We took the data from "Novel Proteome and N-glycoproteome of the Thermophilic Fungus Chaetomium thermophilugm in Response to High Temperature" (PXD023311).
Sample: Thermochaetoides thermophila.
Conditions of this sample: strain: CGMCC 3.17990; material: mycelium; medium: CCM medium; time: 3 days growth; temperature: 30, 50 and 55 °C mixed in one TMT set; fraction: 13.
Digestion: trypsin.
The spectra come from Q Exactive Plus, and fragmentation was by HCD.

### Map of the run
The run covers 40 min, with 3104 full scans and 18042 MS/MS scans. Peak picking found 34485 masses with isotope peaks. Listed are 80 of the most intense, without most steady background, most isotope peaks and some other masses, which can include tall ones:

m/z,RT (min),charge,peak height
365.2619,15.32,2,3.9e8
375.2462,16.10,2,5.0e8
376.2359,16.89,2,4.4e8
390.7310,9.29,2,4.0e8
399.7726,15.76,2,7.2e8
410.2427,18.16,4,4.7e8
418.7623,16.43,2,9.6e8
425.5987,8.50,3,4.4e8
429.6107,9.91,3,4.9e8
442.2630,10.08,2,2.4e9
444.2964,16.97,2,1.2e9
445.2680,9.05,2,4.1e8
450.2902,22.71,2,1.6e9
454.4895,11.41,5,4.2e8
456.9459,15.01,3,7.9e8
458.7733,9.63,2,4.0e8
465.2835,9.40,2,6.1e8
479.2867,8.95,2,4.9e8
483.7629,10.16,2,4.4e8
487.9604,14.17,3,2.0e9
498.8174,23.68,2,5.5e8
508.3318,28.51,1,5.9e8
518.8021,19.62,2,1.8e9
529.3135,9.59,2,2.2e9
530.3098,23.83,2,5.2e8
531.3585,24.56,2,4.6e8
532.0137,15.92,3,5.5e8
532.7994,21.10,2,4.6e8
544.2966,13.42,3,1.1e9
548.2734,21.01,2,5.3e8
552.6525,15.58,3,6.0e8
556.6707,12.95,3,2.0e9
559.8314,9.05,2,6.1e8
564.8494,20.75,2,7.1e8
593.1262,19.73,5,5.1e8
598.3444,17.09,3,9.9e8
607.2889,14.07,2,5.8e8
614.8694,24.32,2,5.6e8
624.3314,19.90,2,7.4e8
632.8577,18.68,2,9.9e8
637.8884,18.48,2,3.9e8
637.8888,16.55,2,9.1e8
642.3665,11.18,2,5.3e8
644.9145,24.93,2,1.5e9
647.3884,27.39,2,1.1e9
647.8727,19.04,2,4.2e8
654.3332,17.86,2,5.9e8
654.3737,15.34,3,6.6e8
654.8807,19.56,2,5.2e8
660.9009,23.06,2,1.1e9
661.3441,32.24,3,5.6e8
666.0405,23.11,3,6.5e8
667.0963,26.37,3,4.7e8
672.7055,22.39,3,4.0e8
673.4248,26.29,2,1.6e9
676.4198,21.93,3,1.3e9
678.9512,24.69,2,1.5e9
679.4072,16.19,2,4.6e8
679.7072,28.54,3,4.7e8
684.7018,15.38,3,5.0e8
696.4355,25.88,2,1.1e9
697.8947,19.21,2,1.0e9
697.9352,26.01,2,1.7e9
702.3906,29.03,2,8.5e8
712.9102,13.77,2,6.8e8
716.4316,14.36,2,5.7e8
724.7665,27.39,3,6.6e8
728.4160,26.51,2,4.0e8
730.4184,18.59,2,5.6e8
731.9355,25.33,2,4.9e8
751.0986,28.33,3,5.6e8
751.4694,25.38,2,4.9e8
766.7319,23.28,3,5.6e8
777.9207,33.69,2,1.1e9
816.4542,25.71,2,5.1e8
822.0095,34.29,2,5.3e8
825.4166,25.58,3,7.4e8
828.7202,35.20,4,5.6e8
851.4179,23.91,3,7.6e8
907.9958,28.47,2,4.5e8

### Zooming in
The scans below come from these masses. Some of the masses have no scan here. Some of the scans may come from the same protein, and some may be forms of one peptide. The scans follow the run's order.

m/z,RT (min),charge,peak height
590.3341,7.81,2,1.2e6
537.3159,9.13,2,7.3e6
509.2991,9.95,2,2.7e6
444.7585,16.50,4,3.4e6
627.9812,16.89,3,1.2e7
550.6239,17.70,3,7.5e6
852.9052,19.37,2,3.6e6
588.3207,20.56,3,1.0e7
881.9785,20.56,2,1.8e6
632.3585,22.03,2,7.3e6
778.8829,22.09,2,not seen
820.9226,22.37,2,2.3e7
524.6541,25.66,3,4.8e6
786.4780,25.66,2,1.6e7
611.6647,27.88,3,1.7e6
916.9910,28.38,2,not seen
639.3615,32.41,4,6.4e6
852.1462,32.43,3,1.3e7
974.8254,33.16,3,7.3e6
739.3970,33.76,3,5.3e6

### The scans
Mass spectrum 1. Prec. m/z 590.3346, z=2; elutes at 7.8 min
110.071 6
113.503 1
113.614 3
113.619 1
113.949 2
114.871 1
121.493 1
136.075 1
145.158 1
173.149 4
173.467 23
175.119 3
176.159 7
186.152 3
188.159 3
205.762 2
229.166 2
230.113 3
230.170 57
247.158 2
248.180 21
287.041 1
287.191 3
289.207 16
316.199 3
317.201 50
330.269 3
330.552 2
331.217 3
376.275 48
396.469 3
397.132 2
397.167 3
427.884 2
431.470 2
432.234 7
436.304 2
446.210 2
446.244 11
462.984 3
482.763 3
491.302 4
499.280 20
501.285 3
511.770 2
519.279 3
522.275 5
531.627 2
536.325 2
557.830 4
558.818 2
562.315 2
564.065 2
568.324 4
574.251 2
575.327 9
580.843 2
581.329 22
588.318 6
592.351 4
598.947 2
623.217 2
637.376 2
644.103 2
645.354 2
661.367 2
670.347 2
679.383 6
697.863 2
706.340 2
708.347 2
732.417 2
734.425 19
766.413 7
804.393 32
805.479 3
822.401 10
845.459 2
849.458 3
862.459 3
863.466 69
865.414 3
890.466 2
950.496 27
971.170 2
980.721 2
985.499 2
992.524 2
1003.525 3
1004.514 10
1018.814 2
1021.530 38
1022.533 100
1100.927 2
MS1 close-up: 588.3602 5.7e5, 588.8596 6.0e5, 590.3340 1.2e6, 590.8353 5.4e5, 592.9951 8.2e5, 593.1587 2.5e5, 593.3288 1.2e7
ID: [+229.1629]-SPSSTDK[+229.1629] [0.99]
From: Sorting nexin-3 (CTHT_0011560, G0S0X3, Chaetomium thermophilum)
Peak annotations:
376.275 y1
491.302 y2
592.351 y3
679.383 y4
766.413 y5
863.466 y6
432.234 y6++
317.201 b1
501.285 b3
588.318 b4
804.393 b6
575.327 y3-NH3
661.367 y4-H2O
845.459 y6-H2O
289.207 a1
581.329 precursor-H2O++
230.170 whole tag

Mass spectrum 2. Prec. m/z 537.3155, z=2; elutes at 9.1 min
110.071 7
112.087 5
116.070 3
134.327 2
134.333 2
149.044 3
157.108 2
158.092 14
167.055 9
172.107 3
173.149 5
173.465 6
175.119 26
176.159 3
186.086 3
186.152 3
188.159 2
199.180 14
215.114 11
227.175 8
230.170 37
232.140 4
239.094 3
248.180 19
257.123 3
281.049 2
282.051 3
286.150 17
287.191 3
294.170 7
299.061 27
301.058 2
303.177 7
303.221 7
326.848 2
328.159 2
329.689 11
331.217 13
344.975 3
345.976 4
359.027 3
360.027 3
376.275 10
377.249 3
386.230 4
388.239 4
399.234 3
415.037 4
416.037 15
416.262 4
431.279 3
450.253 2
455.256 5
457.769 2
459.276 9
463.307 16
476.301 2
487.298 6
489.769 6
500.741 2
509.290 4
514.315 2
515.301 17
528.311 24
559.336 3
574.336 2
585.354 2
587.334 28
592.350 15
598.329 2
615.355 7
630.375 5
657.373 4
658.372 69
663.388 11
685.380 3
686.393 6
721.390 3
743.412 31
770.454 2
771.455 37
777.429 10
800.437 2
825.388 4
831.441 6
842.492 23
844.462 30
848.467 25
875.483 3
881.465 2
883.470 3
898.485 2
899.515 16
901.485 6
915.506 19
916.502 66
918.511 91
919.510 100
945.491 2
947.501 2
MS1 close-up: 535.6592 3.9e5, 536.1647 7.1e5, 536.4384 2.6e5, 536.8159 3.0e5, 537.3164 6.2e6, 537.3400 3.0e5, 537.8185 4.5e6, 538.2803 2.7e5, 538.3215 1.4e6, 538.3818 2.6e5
ID: [+229.1629]-TGAQAIAGR [0.99]
From: Small ribosomal subunit protein uS2 (RPS0, G0RYF9, Chaetomium thermophilum)
Peak annotations:
175.119 y1
232.140 y2
303.177 y3
416.262 y4
487.298 y5
615.355 y6
686.393 y7
743.412 y8
331.217 b1
388.239 b2
459.276 b3
587.334 b4
658.372 b5
771.455 b6
842.492 b7
899.515 b8
157.108 y1-H2O
158.092 y1-NH3
215.114 y2-NH3
286.150 y3-NH3
399.234 y4-NH3
598.329 y6-NH3
303.221 a1
431.279 a3
559.336 a4
630.375 a5
528.311 precursor-H2O++
257.123 int GAQ
328.159 int GAQA
112.087 R-NH3 immonium
230.170 whole tag

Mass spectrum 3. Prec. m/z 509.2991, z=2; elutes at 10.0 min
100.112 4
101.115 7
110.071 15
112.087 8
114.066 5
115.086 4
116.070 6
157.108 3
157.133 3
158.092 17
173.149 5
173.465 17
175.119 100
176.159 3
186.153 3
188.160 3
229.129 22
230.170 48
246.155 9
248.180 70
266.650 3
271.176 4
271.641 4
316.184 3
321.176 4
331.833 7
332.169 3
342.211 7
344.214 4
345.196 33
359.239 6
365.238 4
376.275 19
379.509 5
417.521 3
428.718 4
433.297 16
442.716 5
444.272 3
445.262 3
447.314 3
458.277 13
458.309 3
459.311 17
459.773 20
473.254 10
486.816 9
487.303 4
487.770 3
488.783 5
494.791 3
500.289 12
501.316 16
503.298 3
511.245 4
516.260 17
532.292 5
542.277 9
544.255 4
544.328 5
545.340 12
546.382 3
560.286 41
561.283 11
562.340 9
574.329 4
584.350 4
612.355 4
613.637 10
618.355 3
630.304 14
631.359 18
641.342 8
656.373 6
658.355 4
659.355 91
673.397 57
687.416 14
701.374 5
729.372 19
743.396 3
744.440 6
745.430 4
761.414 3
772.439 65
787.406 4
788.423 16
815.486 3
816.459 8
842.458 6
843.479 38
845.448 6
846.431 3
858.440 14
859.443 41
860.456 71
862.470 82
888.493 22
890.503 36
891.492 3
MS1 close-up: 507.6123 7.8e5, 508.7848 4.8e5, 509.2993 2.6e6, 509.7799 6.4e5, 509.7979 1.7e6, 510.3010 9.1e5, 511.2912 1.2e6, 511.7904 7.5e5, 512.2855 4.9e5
ID: [+229.1629]-DQSVIAR [0.99]
From: Uncharacterized protein (CTHT_0005410, G0RY48, Chaetomium thermophilum)
Peak annotations:
175.119 y1
246.155 y2
359.239 y3
458.309 y4
545.340 y5
673.397 y6
345.196 b1
473.254 b2
560.286 b3
659.355 b4
772.439 b5
843.479 b6
157.108 y1-H2O
158.092 y1-NH3
229.129 y2-NH3
342.211 y3-NH3
656.373 y6-NH3
542.277 b3-H2O
641.342 b4-H2O
445.262 a2
532.292 a3
631.359 a4
744.440 a5
815.486 a6
500.289 precursor-H2O++
112.087 R-NH3 immonium
230.170 whole tag

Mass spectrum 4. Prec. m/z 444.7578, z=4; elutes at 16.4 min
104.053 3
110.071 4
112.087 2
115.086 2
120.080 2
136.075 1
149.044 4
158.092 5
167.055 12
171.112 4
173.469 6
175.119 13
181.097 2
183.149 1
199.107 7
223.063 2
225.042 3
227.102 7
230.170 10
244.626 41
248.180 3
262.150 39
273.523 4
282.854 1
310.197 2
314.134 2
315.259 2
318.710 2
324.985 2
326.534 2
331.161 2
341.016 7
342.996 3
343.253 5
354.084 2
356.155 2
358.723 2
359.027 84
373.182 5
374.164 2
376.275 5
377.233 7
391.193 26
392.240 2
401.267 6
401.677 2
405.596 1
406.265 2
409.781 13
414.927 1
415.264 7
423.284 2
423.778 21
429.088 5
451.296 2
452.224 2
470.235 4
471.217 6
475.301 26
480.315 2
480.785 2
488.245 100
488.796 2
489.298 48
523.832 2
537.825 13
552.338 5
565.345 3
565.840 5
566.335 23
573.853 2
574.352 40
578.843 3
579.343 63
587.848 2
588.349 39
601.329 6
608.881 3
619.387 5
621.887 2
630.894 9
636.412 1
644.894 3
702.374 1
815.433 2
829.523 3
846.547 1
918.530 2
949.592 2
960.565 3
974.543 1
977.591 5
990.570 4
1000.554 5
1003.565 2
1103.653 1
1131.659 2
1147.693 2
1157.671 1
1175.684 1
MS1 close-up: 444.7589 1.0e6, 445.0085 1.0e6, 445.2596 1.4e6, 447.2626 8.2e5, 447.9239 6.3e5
ID: [+229.1629]-LHRPIMPTLPESR [0.99]
From: Sorting nexin-3 (CTHT_0011560, G0S0X3, Chaetomium thermophilum)
Peak annotations:
175.119 y1
262.150 y2
391.193 y3
488.245 y4
244.626 y4++
601.329 y5
702.374 y6
343.253 b1
480.315 b2
636.412 b3
318.710 b3++
846.547 b5
423.778 b5++
282.854 b5+++
977.591 b6
489.298 b6++
326.534 b6+++
537.825 b7++
1175.684 b8
588.349 b8++
644.894 b9++
158.092 y1-NH3
373.182 y3-H2O
374.164 y3-NH3
470.235 y4-H2O
471.217 y4-NH3
619.387 b3-NH3
310.197 b3-NH3++
358.723 b4-NH3++
829.523 b5-NH3
415.264 b5-NH3++
960.565 b6-NH3
480.785 b6-NH3++
1157.671 b8-H2O
579.343 b8-H2O++
315.259 a1
949.592 a6
1147.693 a8
171.112 int PT-CO
181.097 int PT-H2O
199.107 int PT
227.102 int PE
314.134 int PES
104.053 M immonium
110.071 H immonium
112.087 R-NH3 immonium
230.170 whole tag

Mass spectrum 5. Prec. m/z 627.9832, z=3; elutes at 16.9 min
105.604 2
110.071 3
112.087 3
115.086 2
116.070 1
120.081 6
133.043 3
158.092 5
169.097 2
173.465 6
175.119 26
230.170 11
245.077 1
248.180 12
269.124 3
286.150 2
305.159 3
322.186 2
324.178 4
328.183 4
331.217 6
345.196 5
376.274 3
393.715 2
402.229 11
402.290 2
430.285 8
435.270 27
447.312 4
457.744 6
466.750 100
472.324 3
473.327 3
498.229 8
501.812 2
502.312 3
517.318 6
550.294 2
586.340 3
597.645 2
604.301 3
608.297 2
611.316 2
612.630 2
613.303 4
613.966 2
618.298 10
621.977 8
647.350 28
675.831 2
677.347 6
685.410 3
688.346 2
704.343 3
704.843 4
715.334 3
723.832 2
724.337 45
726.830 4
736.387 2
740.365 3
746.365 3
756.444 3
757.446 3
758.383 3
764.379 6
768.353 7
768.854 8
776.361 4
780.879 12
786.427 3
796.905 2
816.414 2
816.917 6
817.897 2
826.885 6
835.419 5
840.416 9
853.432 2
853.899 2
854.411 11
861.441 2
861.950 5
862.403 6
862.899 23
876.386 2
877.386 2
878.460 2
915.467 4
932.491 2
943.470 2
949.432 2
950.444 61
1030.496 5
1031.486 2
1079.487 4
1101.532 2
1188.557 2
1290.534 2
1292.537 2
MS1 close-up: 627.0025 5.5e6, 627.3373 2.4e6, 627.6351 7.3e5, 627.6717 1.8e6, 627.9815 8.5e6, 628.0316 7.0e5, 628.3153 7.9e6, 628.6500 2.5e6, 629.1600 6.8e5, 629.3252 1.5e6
ID: [+229.1629]-TVSC[+57.0215]SADERPDLFR [0.99]
From: D-arabinono-1,4-lactone oxidase (CTHT_0014270, G0S1N8, Chaetomium thermophilum)
Peak annotations:
175.119 y1
322.186 y2
435.270 y3
550.294 y4
647.350 y5
324.178 y5++
402.229 y6++
932.491 y7
466.750 y7++
726.830 y12++
776.361 y13++
331.217 b1
430.285 b2
517.318 b3
677.347 b4
764.379 b5
835.419 b6
950.444 b7
1079.487 b8
618.298 b9++
724.337 b11++
780.879 b12++
854.411 b13++
158.092 y1-NH3
305.159 y2-NH3
786.427 y6-NH3
393.715 y6-NH3++
915.467 y7-NH3
457.744 y7-H2O++
1030.496 y8-NH3
1101.532 y9-NH3
1188.557 y10-NH3
746.365 b5-H2O
715.334 b11-H2O++
402.290 a2
736.387 a5
621.977 precursor-H2O+++
245.077 int DE
286.150 int ER
498.229 int DERP
112.087 R-NH3 immonium
120.081 F immonium
133.043 C(cam) immonium
230.170 whole tag

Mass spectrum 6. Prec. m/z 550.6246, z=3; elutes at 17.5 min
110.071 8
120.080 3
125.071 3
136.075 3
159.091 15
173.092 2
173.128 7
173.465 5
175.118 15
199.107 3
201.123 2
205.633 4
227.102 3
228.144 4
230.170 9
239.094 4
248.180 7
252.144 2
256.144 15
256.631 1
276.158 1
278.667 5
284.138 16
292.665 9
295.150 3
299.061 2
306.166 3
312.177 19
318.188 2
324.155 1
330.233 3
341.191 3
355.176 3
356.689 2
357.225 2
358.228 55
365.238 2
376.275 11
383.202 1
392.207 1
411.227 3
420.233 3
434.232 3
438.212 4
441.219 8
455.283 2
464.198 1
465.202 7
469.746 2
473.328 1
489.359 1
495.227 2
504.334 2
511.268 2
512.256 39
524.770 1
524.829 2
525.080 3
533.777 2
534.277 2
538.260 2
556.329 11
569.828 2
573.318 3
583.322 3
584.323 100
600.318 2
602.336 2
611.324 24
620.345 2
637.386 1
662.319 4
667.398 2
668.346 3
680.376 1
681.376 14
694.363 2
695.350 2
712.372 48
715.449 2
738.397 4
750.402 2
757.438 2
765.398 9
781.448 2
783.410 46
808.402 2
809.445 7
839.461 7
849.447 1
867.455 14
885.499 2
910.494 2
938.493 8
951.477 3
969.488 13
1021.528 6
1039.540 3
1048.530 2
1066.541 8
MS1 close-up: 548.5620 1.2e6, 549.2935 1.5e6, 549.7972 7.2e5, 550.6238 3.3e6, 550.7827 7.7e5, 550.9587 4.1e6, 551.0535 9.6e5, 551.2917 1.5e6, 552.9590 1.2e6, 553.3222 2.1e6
ID: [+229.1629]-QPEPWATVAEHR [0.99]
From: Metallo-beta-lactamase domain-containing protein (CTHT_0049470, G0SBA0, Chaetomium thermophilum)
Peak annotations:
175.118 y1
312.177 y2
441.219 y3
512.256 y4
256.631 y4++
611.324 y5
306.166 y5++
712.372 y6
356.689 y6++
783.410 y7
392.207 y7++
969.488 y8
1066.541 y9
533.777 y9++
358.228 b1
455.283 b2
584.323 b3
681.376 b4
867.455 b5
938.493 b6
1039.540 b7
295.150 y2-NH3
495.227 y4-NH3
694.363 y6-H2O
695.350 y6-NH3
765.398 y7-H2O
383.202 y7-H2O++
951.477 y8-H2O
1048.530 y9-H2O
524.770 y9-H2O++
849.447 b5-H2O
1021.528 b7-H2O
330.233 a1
556.329 a3
839.461 a5
910.494 a6
173.092 int AT
173.128 int TV-CO
199.107 int PE-CO
201.123 int TV
227.102 int PE
256.144 int PW-CO
284.138 int PW
324.155 int PEP
355.176 int PWA
110.071 H immonium
159.091 W immonium
230.170 whole tag
534.277 y9++ isotope

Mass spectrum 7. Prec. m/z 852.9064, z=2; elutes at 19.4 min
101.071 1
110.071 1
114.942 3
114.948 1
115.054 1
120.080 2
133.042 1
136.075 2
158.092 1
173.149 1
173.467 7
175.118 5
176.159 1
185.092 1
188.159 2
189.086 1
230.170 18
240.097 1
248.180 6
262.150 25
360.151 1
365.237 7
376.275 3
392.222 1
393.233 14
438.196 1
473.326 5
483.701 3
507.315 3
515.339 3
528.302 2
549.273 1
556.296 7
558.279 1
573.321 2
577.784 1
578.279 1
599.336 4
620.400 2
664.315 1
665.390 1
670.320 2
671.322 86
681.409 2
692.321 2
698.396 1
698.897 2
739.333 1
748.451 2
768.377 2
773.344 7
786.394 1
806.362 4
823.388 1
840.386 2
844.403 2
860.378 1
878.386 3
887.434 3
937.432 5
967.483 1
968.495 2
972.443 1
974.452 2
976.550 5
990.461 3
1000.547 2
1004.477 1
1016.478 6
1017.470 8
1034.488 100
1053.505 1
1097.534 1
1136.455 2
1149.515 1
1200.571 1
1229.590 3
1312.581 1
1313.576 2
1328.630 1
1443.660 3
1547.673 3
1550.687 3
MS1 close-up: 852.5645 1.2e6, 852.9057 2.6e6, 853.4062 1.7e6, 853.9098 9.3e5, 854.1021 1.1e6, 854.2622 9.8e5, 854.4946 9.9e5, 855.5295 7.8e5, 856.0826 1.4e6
ID: [+229.1629]-YYDPPTSFQDSR [0.99]
From: D-arabinono-1,4-lactone oxidase (CTHT_0014270, G0S1N8, Chaetomium thermophilum)
Peak annotations:
175.118 y1
262.150 y2
739.333 y6
840.386 y7
937.432 y8
1034.488 y9
1149.515 y10
1312.581 y11
393.233 b1
556.296 b2
671.322 b3
768.377 b4
1053.505 b7
1200.571 b8
1328.630 b9
1443.660 b10
158.092 y1-NH3
360.151 y3-NH3
1016.478 y9-H2O
1017.470 y9-NH3
365.237 a1
528.302 a2
189.086 int TS
101.071 Q immonium
120.080 F immonium
136.075 Y immonium
230.170 whole tag
1313.576 y11 isotope

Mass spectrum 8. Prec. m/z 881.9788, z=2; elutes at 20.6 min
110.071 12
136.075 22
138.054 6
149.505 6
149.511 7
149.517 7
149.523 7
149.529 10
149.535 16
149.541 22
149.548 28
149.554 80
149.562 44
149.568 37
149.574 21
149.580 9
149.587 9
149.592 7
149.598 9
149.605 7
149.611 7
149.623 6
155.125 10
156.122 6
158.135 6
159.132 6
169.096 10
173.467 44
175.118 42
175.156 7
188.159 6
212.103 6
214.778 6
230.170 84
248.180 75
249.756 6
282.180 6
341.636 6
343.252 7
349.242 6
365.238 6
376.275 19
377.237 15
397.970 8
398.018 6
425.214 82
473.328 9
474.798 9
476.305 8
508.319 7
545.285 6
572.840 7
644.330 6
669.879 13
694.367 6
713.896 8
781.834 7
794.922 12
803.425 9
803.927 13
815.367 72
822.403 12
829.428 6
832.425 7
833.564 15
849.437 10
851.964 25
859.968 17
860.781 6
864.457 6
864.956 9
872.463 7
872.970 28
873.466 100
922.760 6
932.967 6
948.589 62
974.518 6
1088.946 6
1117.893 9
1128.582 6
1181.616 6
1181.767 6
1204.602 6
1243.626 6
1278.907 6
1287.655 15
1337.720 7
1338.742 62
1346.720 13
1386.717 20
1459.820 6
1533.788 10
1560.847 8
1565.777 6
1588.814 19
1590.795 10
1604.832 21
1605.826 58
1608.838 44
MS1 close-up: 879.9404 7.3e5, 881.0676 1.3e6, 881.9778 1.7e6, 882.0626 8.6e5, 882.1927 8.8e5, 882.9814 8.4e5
ID: [+229.1629]-FVK[+229.1629]DQFDSYR [0.99]
From: GTP-binding protein ypt5 (CTHT_0073810, G0SHY4, Chaetomium thermophilum)
Peak annotations:
175.118 y1
425.214 y3
815.367 y6
1287.655 y8
644.330 y8++
1386.717 y9
377.237 b1
476.305 b2
833.564 b3
948.589 b4
1338.742 b7
669.879 b7++
794.922 b9++
349.242 a1
872.970 precursor-H2O++
873.466 precursor-NH3++
136.075 Y immonium
230.170 whole tag

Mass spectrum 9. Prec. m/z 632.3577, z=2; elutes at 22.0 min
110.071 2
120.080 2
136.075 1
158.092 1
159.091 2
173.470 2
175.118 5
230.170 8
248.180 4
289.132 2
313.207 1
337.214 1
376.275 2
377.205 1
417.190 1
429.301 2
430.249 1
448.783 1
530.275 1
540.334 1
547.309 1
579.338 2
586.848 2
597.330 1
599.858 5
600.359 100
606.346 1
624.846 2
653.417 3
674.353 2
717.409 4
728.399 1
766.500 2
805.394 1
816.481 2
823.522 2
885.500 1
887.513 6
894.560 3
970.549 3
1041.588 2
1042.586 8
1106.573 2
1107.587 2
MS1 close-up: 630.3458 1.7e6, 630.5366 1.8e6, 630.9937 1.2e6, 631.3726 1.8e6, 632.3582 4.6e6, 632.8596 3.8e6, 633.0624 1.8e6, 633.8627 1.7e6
ID: [+229.1629]-M[+15.9949]AVGLIGAMR [0.90]
From: Nudix hydrolase domain-containing protein (CTHT_0033940, G0S626, Chaetomium thermophilum)
Peak annotations:
175.118 y1
816.481 y8
377.205 b1
547.309 b3
717.409 b5
887.513 b7
158.092 y1-NH3
289.132 y2-NH3
417.190 y4-NH3
530.275 y5-NH3
540.334 b4-CH4SO
653.417 b5-CH4SO
766.500 b6-CH4SO
823.522 b7-CH4SO
894.560 b8-CH4SO
600.359 precursor-CH4SO++
230.170 whole tag

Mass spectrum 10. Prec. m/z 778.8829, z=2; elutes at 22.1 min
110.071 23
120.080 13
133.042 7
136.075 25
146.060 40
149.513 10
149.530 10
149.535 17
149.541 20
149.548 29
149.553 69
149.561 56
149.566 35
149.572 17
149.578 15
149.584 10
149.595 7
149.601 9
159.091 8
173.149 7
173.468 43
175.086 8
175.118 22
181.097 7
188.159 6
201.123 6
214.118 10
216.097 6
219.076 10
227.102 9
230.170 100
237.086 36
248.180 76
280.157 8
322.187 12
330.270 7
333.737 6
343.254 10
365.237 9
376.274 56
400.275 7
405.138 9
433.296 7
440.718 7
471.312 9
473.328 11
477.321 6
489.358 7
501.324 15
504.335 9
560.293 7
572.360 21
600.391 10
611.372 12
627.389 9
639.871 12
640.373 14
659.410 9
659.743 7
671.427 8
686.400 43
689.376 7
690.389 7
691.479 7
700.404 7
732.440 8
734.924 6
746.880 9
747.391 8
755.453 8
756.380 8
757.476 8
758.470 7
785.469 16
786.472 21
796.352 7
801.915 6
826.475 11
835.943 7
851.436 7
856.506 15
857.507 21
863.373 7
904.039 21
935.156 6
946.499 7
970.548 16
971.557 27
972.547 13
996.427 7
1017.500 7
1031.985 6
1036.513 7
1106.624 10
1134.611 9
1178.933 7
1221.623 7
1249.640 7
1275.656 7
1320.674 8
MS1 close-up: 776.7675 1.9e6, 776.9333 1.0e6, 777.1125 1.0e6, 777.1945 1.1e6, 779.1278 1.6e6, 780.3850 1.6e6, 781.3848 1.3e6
ID: unknown

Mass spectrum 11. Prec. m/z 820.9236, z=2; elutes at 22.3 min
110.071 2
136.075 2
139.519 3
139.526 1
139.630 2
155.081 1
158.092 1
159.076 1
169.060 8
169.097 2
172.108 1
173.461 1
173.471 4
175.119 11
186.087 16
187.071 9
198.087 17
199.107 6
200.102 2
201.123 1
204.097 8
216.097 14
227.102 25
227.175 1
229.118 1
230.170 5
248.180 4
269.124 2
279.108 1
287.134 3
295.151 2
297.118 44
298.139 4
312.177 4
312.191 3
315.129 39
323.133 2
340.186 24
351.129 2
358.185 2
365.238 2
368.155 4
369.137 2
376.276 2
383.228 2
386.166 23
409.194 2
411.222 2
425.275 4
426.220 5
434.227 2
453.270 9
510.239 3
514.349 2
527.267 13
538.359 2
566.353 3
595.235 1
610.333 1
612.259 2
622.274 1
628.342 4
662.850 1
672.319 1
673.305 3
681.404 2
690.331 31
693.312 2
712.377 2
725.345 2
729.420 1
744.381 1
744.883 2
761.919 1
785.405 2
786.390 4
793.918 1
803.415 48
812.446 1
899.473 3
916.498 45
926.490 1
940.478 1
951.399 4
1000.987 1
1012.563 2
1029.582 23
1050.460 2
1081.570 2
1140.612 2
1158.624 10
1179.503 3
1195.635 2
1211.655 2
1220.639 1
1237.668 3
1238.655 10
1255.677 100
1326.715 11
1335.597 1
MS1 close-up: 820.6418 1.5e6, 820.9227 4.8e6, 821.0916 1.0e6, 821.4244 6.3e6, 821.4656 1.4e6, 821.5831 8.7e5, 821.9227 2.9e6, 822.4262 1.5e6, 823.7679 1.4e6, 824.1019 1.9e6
ID: [+42.0106]-GSQAPEIILYTNHR [0.99]
From: Glutathione S-transferase-like protein (CTHT_0011210, G0S0T9, Chaetomium thermophilum)
Peak annotations:
175.119 y1
312.177 y2
426.220 y3
527.267 y4
690.331 y5
803.415 y6
916.498 y7
1029.582 y8
1158.624 y9
1255.677 y10
628.342 y10++
1326.715 y11
187.071 b2
315.129 b3
386.166 b4
612.259 b6
725.345 b7
158.092 y1-NH3
295.151 y2-NH3
409.194 y3-NH3
510.239 y4-NH3
672.319 y5-H2O
673.305 y5-NH3
785.405 y6-H2O
786.390 y6-NH3
899.473 y7-NH3
1012.563 y8-NH3
1140.612 y9-H2O
1237.668 y10-H2O
1238.655 y10-NH3
169.060 b2-H2O
297.118 b3-H2O
368.155 b4-H2O
369.137 b4-NH3
595.235 b6-NH3
159.076 a2
287.134 a3
169.097 int AP
172.108 int QA-CO
198.087 int SQ-H2O
199.107 int PE-CO
200.102 int QA
216.097 int SQ
227.102 int PE
227.175 int II
298.139 int APE
340.186 int PEI
411.222 int APEI
453.270 int PEII
566.353 int PEIIL
729.420 int PEIILY
110.071 H immonium
136.075 Y immonium

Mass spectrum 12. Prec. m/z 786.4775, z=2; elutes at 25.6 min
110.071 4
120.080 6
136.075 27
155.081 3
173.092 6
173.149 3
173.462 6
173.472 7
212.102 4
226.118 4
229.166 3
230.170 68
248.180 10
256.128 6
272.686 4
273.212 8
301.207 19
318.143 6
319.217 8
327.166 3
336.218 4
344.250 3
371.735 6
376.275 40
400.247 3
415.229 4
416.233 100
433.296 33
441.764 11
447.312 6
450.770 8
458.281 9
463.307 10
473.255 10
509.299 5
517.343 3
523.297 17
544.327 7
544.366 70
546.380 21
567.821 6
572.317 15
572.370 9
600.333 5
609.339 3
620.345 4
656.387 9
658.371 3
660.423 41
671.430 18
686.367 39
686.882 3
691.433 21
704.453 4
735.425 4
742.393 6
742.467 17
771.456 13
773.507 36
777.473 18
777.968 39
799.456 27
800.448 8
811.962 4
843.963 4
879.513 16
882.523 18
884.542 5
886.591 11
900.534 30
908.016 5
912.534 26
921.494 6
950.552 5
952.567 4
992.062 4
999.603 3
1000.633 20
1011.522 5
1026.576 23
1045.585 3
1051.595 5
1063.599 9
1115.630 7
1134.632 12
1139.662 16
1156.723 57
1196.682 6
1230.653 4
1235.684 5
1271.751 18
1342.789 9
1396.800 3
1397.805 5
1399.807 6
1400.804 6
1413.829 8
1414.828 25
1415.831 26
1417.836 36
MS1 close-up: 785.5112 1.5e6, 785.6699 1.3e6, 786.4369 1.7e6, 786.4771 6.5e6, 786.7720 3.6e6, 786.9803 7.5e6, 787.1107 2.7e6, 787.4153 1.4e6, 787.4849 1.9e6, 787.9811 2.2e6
ID: [+229.1629]-ADGVNIINLGK[+229.1629] [0.99]
From: Small ribosomal subunit protein uS2 (RPS0, G0RYF9, Chaetomium thermophilum)
Peak annotations:
376.275 y1
433.296 y2
546.380 y3
660.423 y4
773.507 y5
886.591 y6
1000.633 y7
1156.723 y9
1271.751 y10
301.207 b1
416.233 b2
473.255 b3
572.317 b4
686.367 b5
799.456 b6
912.534 b7
1026.576 b8
1139.662 b9
1196.682 b10
273.212 a1
544.327 a4
658.371 a5
771.456 a6
884.542 a7
777.473 precursor-H2O++
777.968 precursor-NH3++
230.170 whole tag

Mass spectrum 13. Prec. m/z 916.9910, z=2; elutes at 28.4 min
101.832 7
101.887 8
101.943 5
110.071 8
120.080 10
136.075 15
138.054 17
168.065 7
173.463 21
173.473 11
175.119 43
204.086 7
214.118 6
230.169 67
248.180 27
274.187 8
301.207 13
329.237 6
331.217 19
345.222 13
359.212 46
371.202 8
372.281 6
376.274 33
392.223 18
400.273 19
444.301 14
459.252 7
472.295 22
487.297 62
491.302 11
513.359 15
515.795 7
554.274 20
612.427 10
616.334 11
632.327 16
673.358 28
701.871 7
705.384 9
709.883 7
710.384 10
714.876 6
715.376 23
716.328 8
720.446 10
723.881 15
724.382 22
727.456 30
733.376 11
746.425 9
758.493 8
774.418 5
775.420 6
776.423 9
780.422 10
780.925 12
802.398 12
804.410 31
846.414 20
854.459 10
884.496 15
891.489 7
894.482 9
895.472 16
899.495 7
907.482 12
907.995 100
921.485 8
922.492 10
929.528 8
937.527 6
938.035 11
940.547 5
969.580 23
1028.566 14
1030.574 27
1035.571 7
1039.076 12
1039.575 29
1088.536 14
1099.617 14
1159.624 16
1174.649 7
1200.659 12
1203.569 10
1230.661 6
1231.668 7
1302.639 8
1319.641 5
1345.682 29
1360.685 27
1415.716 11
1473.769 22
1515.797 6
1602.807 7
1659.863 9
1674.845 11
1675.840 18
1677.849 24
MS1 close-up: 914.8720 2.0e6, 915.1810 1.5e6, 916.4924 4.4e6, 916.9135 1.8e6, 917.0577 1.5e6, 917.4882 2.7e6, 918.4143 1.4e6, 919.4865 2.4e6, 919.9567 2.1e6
ID: [+229.1629]-EIC[+57.0215]TALLEADVNVR at M+1 [0.99]
From: Signal recognition particle 54 kDa protein (CTHT_0050420, G0SD15, Chaetomium thermophilum)
Peak annotations:
175.119 y1
274.187 y2
487.297 y4
673.358 y6
802.398 y7
1028.566 y9
1099.617 y10
1200.659 y11
1360.685 y12
1473.769 y13
359.212 b1
472.295 b2
632.327 b3
733.376 b4
804.410 b5
1030.574 b7
1159.624 b8
1230.661 b9
1345.682 b10
371.202 y3-NH3
331.217 a1
444.301 a2
907.482 precursor-H2O++
214.118 int VN
230.169 whole tag
1231.668 b9 isotope

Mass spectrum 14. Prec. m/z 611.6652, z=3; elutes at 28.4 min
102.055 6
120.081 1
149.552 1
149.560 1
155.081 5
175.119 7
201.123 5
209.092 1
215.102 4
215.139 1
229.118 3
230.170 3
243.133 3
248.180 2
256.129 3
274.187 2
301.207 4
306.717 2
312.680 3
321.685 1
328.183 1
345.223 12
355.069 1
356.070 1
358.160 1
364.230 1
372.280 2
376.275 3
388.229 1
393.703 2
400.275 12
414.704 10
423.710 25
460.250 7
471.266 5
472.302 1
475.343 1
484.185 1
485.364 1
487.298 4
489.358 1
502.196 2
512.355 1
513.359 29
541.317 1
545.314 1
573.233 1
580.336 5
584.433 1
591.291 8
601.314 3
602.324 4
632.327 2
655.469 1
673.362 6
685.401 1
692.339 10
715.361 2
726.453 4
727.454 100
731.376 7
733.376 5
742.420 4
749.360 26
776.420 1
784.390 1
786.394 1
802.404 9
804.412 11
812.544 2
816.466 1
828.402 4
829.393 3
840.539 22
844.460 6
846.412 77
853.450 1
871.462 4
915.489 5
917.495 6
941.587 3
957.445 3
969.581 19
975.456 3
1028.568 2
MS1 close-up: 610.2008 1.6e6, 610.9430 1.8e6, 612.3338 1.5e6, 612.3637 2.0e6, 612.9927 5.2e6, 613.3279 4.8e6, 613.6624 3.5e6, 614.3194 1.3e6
ID: [+229.1629]-EIC[+57.0215]TALLEADVNVR at M+1 [0.90]
From: Signal recognition particle 54 kDa protein (CTHT_0050420, G0SD15, Chaetomium thermophilum)
Peak annotations:
175.119 y1
274.187 y2
388.229 y3
487.298 y4
602.324 y5
673.362 y6
802.404 y7
915.489 y8
1028.568 y9
632.327 b3
733.376 b4
804.412 b5
917.495 b6
328.183 y6-H2O++
784.390 y7-H2O
715.361 b4-H2O
786.394 b5-H2O
776.420 a5
102.055 E immonium
230.170 whole tag

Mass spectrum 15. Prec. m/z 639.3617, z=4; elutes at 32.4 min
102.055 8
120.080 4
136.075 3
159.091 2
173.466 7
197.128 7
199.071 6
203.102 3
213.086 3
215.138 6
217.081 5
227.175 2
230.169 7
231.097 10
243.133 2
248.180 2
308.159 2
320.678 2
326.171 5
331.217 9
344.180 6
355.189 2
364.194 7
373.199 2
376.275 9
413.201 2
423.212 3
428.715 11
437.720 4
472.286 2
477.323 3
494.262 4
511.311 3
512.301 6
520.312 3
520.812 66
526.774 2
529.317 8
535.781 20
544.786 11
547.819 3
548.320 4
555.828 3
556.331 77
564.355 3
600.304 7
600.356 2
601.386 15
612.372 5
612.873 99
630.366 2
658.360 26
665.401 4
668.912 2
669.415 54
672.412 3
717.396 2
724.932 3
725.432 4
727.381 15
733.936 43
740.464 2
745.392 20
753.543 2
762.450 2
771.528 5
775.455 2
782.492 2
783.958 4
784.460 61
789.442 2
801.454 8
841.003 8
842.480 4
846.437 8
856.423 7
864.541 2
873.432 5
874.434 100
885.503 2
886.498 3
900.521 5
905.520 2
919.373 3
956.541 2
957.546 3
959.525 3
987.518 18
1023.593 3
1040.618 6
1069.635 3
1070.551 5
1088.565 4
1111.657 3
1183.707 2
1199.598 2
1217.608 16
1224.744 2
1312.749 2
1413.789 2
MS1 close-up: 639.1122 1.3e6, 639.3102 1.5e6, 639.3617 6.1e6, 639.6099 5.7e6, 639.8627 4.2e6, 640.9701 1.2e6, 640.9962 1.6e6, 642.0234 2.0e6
ID: [+229.1629]-TPTESEITEILAPWRPQK[+229.1629] [0.99]
From: chitinase (CTHT_0017780, G0S2M6, Chaetomium thermophilum)
Peak annotations:
376.275 y1
601.386 y3
472.286 y5++
1040.618 y6
520.812 y6++
1111.657 y7
556.331 y7++
1224.744 y8
612.873 y8++
669.415 y9++
733.936 y10++
784.460 y11++
841.003 y12++
905.520 y13++
331.217 b1
529.317 b3
658.360 b4
745.392 b5
874.434 b6
987.518 b7
1088.565 b8
1217.608 b9
740.464 y4-NH3
1023.593 y6-NH3
512.301 y6-NH3++
547.819 y7-NH3++
724.932 y10-H2O++
775.455 y11-H2O++
511.311 b3-H2O
727.381 b5-H2O
856.423 b6-H2O
1070.551 b8-H2O
1199.598 b9-H2O
630.366 a4
717.396 a5
846.437 a6
959.525 a7
197.128 int IT-H2O
199.071 int ES-H2O
203.102 int TE-CO
213.086 int TE-H2O
215.138 int IT
217.081 int ES
227.175 int IL
231.097 int TE
243.133 int EI
326.171 int EIT-H2O
344.180 int EIT
102.055 E immonium
159.091 W immonium
230.169 whole tag
548.320 y7-NH3++ isotope
725.432 y10-H2O++ isotope

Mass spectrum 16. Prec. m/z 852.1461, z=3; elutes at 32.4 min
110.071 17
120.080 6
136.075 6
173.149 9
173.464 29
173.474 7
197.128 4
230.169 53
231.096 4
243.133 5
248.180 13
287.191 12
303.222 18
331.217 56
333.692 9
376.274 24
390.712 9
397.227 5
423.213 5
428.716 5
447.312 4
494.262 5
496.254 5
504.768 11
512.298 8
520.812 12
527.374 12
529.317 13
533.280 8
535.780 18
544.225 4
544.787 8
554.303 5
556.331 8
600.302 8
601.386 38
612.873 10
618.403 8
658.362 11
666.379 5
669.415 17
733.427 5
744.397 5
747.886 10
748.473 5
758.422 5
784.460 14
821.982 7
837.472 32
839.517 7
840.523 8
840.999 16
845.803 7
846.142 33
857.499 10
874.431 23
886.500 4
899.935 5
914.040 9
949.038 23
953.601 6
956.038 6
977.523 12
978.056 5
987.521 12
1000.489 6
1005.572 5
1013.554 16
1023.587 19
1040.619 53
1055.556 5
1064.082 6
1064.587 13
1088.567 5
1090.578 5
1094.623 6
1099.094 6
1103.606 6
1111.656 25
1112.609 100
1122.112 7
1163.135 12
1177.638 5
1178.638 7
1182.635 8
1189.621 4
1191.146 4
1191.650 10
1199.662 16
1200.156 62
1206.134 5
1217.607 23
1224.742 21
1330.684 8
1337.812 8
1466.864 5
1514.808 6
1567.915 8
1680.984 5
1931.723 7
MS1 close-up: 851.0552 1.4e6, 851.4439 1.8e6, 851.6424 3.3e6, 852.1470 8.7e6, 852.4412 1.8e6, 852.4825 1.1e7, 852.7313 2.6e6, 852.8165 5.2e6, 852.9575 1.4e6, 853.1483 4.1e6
Same neutral mass as scan 15, at another charge and at about the same time. Shared peaks include that scan's y6++, y7, y7++, y8, y8++, y9++, y11++ and y12++.
ID: [+229.1629]-TPTESEITEILAPWRPQK[+229.1629] [0.99]
From: chitinase (CTHT_0017780, G0S2M6, Chaetomium thermophilum)
Peak annotations:
376.274 y1
601.386 y3
1040.619 y6
520.812 y6++
1111.656 y7
556.331 y7++
1224.742 y8
612.873 y8++
1337.812 y9
669.415 y9++
1466.864 y10
1567.915 y11
784.460 y11++
1680.984 y12
840.999 y12++
949.038 y14++
1013.554 y15++
1064.082 y16++
1112.609 y17++
331.217 b1
529.317 b3
658.362 b4
874.431 b6
987.521 b7
1088.567 b8
1217.607 b9
1330.684 b10
1514.808 b12
977.523 b15++
1023.587 y6-NH3
512.298 y6-NH3++
1094.623 y7-NH3
1103.606 y17-H2O++
303.222 a1
846.142 precursor-H2O+++
231.096 int TE
243.133 int EI
544.225 int PTESE
230.169 whole tag
1064.587 y16++ isotope

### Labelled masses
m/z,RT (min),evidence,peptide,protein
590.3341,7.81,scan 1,[+229.1629]-SPSSTDK[+229.1629],Sorting nexin-3 (G0S0X3)
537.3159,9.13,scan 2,[+229.1629]-TGAQAIAGR,RPS0
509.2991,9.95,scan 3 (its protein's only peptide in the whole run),[+229.1629]-DQSVIAR,Uncharacterized protein (G0RY48) (rests on one peptide)
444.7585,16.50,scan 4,[+229.1629]-LHRPIMPTLPESR,Sorting nexin-3 (G0S0X3)
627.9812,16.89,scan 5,[+229.1629]-TVSC[+57.0215]SADERPDLFR,"D-arabinono-1,4-lactone oxidase (G0S1N8)"
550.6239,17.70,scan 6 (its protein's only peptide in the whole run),[+229.1629]-QPEPWATVAEHR,Metallo-beta-lactamase domain-containing protein (G0SBA0) (rests on one peptide)
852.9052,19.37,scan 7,[+229.1629]-YYDPPTSFQDSR,"D-arabinono-1,4-lactone oxidase (G0S1N8)"
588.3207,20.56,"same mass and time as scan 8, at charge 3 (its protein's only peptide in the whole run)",[+229.1629]-FVK[+229.1629]DQFDSYR,GTP-binding protein ypt5 (G0SHY4) (rests on one peptide)
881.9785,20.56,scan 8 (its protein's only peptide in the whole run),[+229.1629]-FVK[+229.1629]DQFDSYR,GTP-binding protein ypt5 (G0SHY4) (rests on one peptide)
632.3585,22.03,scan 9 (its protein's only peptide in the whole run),[+229.1629]-M[+15.9949]AVGLIGAMR,Nudix hydrolase domain-containing protein (G0S626) (rests on one peptide)
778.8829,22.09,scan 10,no label,-
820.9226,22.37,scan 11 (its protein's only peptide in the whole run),[+42.0106]-GSQAPEIILYTNHR,Glutathione S-transferase-like protein (G0S0T9) (rests on one peptide)
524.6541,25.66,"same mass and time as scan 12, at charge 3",[+229.1629]-ADGVNIINLGK[+229.1629],RPS0
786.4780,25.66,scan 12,[+229.1629]-ADGVNIINLGK[+229.1629],RPS0
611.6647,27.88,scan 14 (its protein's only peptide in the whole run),[+229.1629]-EIC[+57.0215]TALLEADVNVR at M+1,Signal recognition particle 54 kDa protein (G0SD15) (rests on one peptide)
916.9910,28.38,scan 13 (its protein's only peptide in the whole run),[+229.1629]-EIC[+57.0215]TALLEADVNVR at M+1,Signal recognition particle 54 kDa protein (G0SD15) (rests on one peptide)
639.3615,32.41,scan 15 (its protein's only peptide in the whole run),[+229.1629]-TPTESEITEILAPWRPQK[+229.1629],chitinase (G0S2M6) (rests on one peptide)
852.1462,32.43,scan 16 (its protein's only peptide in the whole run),[+229.1629]-TPTESEITEILAPWRPQK[+229.1629],chitinase (G0S2M6) (rests on one peptide)
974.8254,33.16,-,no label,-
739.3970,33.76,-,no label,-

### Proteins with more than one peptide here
- Scans 1 and 4: 2 peptides of Sorting nexin-3 (CTHT_0011560, G0S0X3, Chaetomium thermophilum). These scans cover residues 32-38 and 49-61 of its 195 residues.
- Scans 2 and 12: 2 peptides of Small ribosomal subunit protein uS2 (RPS0, G0RYF9, Chaetomium thermophilum). These scans cover residues 45-55 and 96-104 of its 285 residues.
- Scans 5 and 7: 2 peptides of D-arabinono-1,4-lactone oxidase (CTHT_0014270, G0S1N8, Chaetomium thermophilum). These scans cover residues 177-190 and 273-284 of its 543 residues.